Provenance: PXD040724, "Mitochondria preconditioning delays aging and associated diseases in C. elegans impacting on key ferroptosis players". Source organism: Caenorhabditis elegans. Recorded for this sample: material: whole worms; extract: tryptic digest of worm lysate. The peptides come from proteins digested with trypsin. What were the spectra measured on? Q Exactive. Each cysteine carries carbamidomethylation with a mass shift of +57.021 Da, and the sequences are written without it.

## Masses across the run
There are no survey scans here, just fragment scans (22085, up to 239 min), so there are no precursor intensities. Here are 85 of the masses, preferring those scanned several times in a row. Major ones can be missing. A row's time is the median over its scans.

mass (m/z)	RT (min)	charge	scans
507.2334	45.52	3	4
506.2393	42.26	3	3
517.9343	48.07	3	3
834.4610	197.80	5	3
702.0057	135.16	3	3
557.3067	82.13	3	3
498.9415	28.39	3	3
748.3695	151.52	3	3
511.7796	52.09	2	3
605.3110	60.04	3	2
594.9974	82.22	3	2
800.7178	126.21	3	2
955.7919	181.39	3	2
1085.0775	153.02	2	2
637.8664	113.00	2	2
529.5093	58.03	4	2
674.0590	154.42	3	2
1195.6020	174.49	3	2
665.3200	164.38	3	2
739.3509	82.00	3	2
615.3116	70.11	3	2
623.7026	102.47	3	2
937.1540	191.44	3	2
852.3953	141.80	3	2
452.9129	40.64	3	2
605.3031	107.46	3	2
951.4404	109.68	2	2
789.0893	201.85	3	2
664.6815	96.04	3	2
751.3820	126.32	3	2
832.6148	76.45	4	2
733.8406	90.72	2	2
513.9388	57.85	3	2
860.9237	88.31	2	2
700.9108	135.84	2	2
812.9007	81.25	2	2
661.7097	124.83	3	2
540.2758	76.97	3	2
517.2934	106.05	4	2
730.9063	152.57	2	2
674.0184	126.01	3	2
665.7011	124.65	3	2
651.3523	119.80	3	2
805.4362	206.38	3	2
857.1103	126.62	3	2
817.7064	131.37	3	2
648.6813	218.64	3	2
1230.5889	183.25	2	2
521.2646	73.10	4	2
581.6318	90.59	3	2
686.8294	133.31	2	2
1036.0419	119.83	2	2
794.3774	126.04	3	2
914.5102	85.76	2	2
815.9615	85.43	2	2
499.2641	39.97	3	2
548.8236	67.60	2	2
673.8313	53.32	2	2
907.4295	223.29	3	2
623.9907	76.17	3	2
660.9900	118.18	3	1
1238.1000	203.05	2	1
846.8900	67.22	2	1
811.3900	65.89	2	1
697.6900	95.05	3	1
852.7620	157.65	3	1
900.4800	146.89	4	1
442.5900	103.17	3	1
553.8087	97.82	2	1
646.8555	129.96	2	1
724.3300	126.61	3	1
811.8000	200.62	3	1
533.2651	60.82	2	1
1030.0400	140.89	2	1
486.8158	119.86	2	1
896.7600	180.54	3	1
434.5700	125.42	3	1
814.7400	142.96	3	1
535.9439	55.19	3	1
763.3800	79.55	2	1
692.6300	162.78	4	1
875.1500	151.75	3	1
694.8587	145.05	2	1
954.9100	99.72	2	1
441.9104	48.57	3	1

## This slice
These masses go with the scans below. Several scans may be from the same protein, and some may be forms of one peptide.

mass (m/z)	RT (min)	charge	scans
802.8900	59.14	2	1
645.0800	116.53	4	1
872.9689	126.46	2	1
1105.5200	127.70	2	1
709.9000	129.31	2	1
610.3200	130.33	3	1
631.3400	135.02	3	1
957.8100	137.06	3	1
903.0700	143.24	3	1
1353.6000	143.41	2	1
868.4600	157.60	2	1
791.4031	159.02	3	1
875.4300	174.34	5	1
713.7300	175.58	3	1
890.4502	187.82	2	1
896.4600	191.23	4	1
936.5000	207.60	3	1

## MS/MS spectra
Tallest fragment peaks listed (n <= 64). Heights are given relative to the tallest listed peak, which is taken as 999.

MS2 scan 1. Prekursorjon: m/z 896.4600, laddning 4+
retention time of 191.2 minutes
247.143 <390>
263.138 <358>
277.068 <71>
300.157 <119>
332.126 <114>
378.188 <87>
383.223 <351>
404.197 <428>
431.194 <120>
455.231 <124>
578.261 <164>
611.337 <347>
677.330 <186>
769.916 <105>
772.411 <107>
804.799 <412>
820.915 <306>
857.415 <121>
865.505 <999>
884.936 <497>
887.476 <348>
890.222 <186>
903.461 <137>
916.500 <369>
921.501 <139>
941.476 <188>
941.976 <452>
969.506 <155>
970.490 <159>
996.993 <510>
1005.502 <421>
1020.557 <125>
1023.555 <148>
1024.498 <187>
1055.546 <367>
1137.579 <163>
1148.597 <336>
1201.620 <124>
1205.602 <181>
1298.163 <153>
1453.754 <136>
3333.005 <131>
Candidate: VFMAEVPTIAIDWVQIETNTSVLHDEFIAHR via the M+1 peak
Confidence in the match: good
Other contenders: nothing close
Fragment annotation:
247.143	b2
300.157	int. AEV
332.126	int. MAE
378.188	b3
431.194	int. MAEV
578.261	b5
611.337	int. PTIAID
677.330	b6
772.411	y6
857.415	b8-H2O
884.936	y15 2+
941.476	y16 2+
941.976	y16 2+ isotope
970.490	b9-H2O
996.993	y17-NH3 2+
1005.502	y17 2+
1024.498	y8
1137.579	y9
1205.602	y20 2+

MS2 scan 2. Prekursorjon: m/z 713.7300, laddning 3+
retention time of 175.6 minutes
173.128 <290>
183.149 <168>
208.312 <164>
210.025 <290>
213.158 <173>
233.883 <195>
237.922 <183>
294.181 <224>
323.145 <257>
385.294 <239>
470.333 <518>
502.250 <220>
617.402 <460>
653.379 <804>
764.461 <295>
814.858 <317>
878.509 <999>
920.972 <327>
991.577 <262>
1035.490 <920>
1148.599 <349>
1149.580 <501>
Candidate: KTSIFVEDDIINFFPIIK
Confidence in the match: good
Other contenders: nothing close
Fragment annotation:
470.333	y4
617.402	y5
764.461	y6
878.509	y7
1035.490	b9
1148.599	b10

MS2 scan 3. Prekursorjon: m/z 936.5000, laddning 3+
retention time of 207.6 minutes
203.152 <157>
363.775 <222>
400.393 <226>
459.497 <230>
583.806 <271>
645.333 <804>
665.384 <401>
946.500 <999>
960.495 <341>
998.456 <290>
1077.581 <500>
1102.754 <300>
Candidate: SKWFELSTDNALLELITTVPIEMR via the M+1 peak
Confidence in the match: tentative
Other contenders: nothing close
Fragment annotation:
645.333	y5
946.500	y8

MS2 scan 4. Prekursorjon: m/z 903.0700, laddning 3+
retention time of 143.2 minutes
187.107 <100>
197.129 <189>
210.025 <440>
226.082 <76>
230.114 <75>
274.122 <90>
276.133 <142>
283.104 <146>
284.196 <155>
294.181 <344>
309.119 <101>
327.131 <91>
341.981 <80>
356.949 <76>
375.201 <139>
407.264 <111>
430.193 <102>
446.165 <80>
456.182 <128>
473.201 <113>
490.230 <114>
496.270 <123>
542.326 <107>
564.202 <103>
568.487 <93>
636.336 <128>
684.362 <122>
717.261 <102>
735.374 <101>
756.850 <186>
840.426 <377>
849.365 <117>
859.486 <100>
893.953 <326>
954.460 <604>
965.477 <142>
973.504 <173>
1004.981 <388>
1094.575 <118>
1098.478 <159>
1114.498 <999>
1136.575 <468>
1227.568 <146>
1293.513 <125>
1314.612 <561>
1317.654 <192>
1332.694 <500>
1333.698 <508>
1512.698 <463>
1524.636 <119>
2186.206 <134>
Candidate: QFVDCAQNQSDVSLCNGFNDIFK via the M+1 peak
Confidence in the match: good
Other contenders: nothing close
Fragment annotation:
276.133	b2
294.181	y2
375.201	b3
407.264	y3
430.193	int. QSDV
473.201	b4-NH3
490.230	b4
636.336	y5
840.426	y7
849.365	b7
954.460	y8
1114.498	y9
1227.568	y10
1293.513	b11
1314.612	y11

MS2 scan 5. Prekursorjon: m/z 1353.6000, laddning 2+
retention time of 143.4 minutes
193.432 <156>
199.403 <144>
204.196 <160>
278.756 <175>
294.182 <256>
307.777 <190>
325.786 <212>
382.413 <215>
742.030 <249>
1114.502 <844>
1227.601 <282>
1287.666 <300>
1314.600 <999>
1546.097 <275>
Candidate: QFVDCAQNQSDVSLCNGFNDIFK
Confidence in the match: tentative
Other contenders: nothing close
Fragment annotation:
294.182	y2
1114.502	y9
1227.601	y10
1314.600	y11

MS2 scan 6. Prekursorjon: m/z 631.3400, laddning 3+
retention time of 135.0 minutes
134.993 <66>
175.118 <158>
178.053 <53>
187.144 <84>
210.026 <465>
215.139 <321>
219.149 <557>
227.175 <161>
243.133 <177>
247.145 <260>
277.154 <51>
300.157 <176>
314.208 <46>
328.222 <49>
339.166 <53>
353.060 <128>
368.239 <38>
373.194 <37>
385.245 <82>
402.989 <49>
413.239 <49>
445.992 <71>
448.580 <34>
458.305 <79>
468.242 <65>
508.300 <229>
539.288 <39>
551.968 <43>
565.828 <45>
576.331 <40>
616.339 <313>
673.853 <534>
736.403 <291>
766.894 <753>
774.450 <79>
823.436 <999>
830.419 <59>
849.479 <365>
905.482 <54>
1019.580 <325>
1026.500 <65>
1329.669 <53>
Candidate: FVLWDTDLSVANSLRR
Confidence in the match: good
Other contenders: nothing close
Fragment annotation:
175.118	y1
219.149	a2
247.145	b2
508.300	y9 2+
616.339	y11 2+
673.853	y12 2+
766.894	y13 2+
823.436	y14 2+
1329.669	y12-NH3
Another precursor seems to contribute: LEGLLYDLAVR (2+, m/z 631.36): b2 243.133, b3 300.157, b4 413.239, y4 458.305, y7 849.479

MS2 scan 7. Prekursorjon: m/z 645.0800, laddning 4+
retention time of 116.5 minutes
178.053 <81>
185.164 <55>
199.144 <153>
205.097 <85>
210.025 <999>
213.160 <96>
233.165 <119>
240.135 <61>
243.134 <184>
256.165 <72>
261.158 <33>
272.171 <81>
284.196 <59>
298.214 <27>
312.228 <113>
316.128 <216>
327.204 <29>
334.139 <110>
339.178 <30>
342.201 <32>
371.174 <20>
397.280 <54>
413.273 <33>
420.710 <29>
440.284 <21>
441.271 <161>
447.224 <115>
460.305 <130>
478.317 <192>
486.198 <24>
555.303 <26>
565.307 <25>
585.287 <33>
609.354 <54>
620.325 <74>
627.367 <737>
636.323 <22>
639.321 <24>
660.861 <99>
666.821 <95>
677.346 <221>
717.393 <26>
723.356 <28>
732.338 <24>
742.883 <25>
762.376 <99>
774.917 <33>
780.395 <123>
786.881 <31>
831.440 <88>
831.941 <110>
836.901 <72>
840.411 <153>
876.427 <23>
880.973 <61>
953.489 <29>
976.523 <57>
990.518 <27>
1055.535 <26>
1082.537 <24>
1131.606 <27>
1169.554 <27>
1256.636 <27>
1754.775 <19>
Candidate: AALVAEKETFAIYSELYGPNHPR via the M+1 peak
Confidence in the match: firm
Other contenders: nothing close
Fragment annotation:
256.165	b3
272.171	y2
339.178	y6 2+
342.201	b7 2+
420.710	y7 2+
555.303	b6
585.287	y10 2+
620.325	y5
666.821	y11 2+
677.346	y6
723.356	y12 2+
840.411	y7
953.489	y8
1082.537	y9
1131.606	b11
1169.554	y10

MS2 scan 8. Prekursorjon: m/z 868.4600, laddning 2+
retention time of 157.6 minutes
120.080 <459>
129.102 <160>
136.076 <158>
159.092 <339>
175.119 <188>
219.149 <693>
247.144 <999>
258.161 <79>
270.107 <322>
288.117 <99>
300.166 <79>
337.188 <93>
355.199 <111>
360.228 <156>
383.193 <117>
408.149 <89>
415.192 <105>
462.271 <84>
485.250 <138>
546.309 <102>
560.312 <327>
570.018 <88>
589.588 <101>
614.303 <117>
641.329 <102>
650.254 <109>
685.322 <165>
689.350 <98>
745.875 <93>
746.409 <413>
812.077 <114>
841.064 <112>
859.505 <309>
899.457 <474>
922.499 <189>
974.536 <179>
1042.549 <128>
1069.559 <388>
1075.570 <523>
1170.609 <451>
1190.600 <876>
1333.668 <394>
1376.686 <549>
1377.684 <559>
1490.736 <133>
Candidate: FVLWDTDLSVANSLR
Confidence in the match: good
Other contenders: nothing close
Fragment annotation:
120.080	immonium F
159.092	immonium W
175.119	y1
219.149	a2
247.144	b2
360.228	b3
546.309	b4
560.312	y5
746.409	y7
859.505	y8
974.536	y9
1075.570	y10
1190.600	y11
1376.686	y12
1377.684	y12 isotope

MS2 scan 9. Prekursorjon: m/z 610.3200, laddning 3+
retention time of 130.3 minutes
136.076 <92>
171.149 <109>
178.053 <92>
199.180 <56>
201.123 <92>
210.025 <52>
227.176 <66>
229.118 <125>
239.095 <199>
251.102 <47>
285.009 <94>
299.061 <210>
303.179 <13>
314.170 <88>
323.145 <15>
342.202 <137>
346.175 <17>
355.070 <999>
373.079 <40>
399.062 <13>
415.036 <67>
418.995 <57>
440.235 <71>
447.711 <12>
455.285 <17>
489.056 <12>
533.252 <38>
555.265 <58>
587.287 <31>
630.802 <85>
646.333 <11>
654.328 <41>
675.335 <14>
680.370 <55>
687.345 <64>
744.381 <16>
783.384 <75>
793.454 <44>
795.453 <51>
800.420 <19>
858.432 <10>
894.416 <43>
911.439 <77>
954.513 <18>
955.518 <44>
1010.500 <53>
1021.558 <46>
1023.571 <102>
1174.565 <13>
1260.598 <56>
Candidate: IDLLISYVQEVDHQR via the M+1 peak
Confidence in the match: good
Other contenders: nothing close
Fragment annotation:
136.076	immonium Y
201.123	a2
229.118	b2
303.179	y2
342.202	b3
440.235	y3
447.711	y7-NH3 2+
455.285	b4
555.265	y4
587.287	y9 2+
630.802	y10 2+
654.328	y5
687.345	y11 2+
783.384	y6
800.420	y13 2+
894.416	y7-NH3
911.439	y7
1010.500	y8
1260.598	y10

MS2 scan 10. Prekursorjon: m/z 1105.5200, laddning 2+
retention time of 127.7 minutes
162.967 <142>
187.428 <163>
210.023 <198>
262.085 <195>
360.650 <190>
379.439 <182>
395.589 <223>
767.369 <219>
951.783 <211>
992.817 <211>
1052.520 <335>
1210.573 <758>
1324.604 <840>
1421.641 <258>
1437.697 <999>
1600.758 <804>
Candidate: TCFSLYLNGTAVDNYSEVR via the M+1 peak
Confidence in the match: good
Other contenders: nothing close
Fragment annotation:
262.085	b2
767.369	y6
1210.573	y11
1324.604	y12
1437.697	y13
1600.758	y14

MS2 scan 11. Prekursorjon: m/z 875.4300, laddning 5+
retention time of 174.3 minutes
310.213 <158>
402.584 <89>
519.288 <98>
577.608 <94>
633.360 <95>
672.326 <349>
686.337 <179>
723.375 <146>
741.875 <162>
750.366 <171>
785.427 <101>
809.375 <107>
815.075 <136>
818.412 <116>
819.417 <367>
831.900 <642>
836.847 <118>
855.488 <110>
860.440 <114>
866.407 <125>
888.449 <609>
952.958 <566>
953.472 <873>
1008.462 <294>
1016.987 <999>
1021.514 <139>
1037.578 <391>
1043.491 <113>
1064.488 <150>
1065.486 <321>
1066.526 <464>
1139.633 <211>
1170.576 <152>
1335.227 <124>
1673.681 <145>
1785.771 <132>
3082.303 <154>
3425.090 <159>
Candidate: ITIQPSCGDAFELHLSDNELVQELYQTLLDREATCHR via the M+1 peak
Confidence in the match: good
Other contenders: nothing close
Fragment annotation:
310.213	b3-H2O
686.337	y11 2+
750.366	y12 2+
831.900	y13 2+
888.449	y14 2+
952.958	y15 2+
1008.462	y16-NH3 2+
1016.987	y16 2+
1043.491	b10
1064.488	b19 2+
1066.526	y17 2+
1170.576	b21 2+

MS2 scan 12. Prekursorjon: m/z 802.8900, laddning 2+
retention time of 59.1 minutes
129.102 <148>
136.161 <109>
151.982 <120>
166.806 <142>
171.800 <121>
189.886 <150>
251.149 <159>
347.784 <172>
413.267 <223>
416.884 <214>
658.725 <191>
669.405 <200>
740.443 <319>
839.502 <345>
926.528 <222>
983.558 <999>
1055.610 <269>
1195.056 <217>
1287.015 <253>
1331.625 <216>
Candidate: MCGTTAGSVAPVAQVR
Confidence in the match: good
Other contenders: nothing close
Fragment annotation:
669.405	y6
740.443	y7
839.502	y8
926.528	y9
983.558	y10
1331.625	b14

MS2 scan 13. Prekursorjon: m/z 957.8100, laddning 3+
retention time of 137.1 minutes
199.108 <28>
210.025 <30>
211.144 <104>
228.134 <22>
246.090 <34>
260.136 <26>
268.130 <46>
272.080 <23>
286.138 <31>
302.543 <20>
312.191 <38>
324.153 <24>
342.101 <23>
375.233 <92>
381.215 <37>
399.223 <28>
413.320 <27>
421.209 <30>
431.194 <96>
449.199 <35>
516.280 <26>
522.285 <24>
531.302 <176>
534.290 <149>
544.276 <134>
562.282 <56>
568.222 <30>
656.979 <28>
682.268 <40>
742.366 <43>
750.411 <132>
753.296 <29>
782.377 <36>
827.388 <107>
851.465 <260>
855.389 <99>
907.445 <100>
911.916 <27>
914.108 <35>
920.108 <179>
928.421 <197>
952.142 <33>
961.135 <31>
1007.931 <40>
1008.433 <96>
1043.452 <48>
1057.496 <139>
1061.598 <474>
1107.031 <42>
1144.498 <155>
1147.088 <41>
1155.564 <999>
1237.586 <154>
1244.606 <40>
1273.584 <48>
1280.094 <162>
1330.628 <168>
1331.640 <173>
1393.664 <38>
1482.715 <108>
Candidate: LPTSYPVSSWVGN[Deamidated]PLKTDGYMSDSLR
Confidence in the match: tentative
Other contenders: LPTSYPVSSWVGNPLKTDGYMSDSLR via the M+1 peak (speculative)
Fragment annotation under the best match:
211.144	b2
268.130	int. PTS-H2O
286.138	int. PTS
312.191	b3
375.233	y3
381.215	b4-H2O
399.223	b4
449.199	int. PTSY
534.290	a5
544.276	b5-H2O
562.282	b5
920.108	y25 3+
928.421	y8
952.142	precursor-NH3 3+
1043.452	y9
1057.496	y19 2+
1107.031	y20 2+
1144.498	y10
1155.564	y21 2+
1482.715	y13

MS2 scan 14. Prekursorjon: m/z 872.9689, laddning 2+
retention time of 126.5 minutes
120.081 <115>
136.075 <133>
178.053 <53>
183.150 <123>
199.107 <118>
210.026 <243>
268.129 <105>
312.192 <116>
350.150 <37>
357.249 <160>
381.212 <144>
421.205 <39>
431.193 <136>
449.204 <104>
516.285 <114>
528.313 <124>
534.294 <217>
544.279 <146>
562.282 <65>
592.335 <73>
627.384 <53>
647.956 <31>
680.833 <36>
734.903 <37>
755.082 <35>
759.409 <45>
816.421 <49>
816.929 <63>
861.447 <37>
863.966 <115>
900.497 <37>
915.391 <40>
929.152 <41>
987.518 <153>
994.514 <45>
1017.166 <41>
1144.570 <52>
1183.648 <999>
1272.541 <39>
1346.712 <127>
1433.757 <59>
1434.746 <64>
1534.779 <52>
Candidate: LPTSYPVSSWVGNPLK
Confidence in the match: firm
Other contenders: nothing close
Fragment annotation:
136.075	immonium Y
183.150	a2
199.107	int. PT
312.192	b3
357.249	y3
381.212	b4-H2O
449.204	int. PTSY
528.313	y5
534.294	a5
544.279	b5-H2O
562.282	b5
592.335	y11 2+
627.384	y6
816.421	y15 2+
816.929	y15 2+ isotope
863.966	precursor-H2O 2+
900.497	y8
987.518	y9
1183.648	y11
1346.712	y12
1433.757	y13
1534.779	y14

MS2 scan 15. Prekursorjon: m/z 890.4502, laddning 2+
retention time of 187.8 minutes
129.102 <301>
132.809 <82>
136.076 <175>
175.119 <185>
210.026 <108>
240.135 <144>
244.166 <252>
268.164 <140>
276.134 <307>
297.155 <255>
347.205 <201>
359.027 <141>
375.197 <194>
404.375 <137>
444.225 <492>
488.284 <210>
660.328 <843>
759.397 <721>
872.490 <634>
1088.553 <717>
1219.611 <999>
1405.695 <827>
Candidate: AGFVSVMSELVGDIAER
Confidence in the match: firm
Other contenders: nothing close
Fragment annotation:
175.119	y1
276.134	b3
347.205	a4
375.197	b4
444.225	b5-H2O
488.284	y4
660.328	y6
759.397	y7
872.490	y8
1088.553	y10
1219.611	y11
1405.695	b14

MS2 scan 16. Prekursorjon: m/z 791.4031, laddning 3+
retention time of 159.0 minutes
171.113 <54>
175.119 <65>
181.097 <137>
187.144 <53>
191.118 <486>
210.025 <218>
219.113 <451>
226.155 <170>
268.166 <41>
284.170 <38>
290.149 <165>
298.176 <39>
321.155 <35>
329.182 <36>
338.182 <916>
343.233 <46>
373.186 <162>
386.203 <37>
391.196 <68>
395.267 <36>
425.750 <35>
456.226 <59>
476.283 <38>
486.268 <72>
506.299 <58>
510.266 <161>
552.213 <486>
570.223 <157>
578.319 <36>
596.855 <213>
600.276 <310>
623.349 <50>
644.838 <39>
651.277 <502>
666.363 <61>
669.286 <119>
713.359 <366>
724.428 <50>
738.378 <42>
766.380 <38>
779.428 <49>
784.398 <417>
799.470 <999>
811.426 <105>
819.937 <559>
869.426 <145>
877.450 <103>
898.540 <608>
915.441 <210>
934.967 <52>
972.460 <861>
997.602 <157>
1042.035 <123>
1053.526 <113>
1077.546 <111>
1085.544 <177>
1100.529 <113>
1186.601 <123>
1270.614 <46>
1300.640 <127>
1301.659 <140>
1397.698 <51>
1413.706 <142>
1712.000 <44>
Candidate: AFATLDDPKLNTLGMAIFDYR
Confidence in the match: firm
Other contenders: nothing close
Fragment annotation:
171.113	int. LG
175.119	y1
191.118	a2
219.113	b2
226.155	int. PK
290.149	b3
321.155	y2-NH3
329.182	int. LNT
338.182	y2
373.186	b4-H2O
386.203	int. NTLG
391.196	b4
486.268	b5-H2O
600.276	y4
713.359	y5
766.380	y6-H2O
784.398	y6
811.426	y14-NH3 2+
819.937	y14 2+
877.450	y15 2+
915.441	y7
934.967	y16 2+
972.460	y8
1042.035	y18 2+
1077.546	y19 2+
1085.544	y9
1186.601	b11
1270.614	b12-NH3
1300.640	y11
1413.706	y12

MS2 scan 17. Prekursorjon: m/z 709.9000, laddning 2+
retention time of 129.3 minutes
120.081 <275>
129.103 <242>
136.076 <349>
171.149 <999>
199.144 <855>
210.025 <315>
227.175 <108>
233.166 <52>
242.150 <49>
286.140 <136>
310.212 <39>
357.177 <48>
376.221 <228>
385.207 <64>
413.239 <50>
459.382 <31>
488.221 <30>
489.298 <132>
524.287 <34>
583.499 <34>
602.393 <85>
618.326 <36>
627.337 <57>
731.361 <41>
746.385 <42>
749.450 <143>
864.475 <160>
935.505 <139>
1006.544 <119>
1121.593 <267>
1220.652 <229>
Candidate: VVVDAADFLLTQK
Confidence in the match: firm
Other contenders: nothing close
Fragment annotation:
120.081	immonium F
129.103	y1-H2O
171.149	a2
199.144	b2
227.175	int. LL
286.140	int. VDA
357.177	int. VDAA
376.221	y3
385.207	int. VVDA
413.239	b4
489.298	y4
602.393	y5
749.450	y6
864.475	y7
935.505	y8
1006.544	y9
1121.593	y10
1220.652	y11

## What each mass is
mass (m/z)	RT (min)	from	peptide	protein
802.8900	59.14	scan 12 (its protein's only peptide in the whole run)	MCGTTAGSVAPVAQVR	tyr-4 (rests on one peptide)
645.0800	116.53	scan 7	AALVAEKETFAIYSELYGPNHPR via the M+1 peak	clu-1
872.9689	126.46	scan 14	LPTSYPVSSWVGNPLK	clu-1
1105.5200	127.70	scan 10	TCFSLYLNGTAVDNYSEVR via the M+1 peak	clu-1
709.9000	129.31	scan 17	VVVDAADFLLTQK	clu-1
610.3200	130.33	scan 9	IDLLISYVQEVDHQR via the M+1 peak	-
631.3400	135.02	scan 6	FVLWDTDLSVANSLRR	rpb-3
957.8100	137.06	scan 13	LPTSYPVSSWVGN[Deamidated]PLKTDGYMSDSLR (uncertain)	clu-1
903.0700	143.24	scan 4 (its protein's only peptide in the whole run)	QFVDCAQNQSDVSLCNGFNDIFK via the M+1 peak	har-1 (rests on one peptide)
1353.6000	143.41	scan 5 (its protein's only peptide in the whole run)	QFVDCAQNQSDVSLCNGFNDIFK (uncertain)	har-1, if the peptide is right (rests on one peptide)
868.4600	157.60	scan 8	FVLWDTDLSVANSLR	rpb-3
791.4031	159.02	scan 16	AFATLDDPKLNTLGMAIFDYR	clu-1
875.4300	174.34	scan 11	ITIQPSCGDAFELHLSDNELVQELYQTLLDREATCHR via the M+1 peak	clu-1
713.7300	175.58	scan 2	KTSIFVEDDIINFFPIIK	clu-1
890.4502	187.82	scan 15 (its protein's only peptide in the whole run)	AGFVSVMSELVGDIAER	cogc-3 (rests on one peptide)
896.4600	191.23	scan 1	VFMAEVPTIAIDWVQIETNTSVLHDEFIAHR via the M+1 peak	rpb-3
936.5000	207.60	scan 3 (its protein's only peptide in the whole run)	SKWFELSTDNALLELITTVPIEMR via the M+1 peak (uncertain)	cogc-3, if the peptide is right (rests on one peptide)

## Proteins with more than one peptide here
- Scans 1, 6 and 8: 3 peptides of DNA-directed RNA polymerase RpoA/D/Rpb3-type domain-containing protein (rpb-3, Q93338). These scans cover residues 21-67 of its 282 residues.
- Scans 2, 7, 10, 11, 13, 14, 16 and 17: 8 peptides of Clustered mitochondria protein homolog (clu-1, P34466). These scans cover residues 52-107, 308-333, 457-477, 720-732, 921-938 and 1133-1155 of its 1247 residues.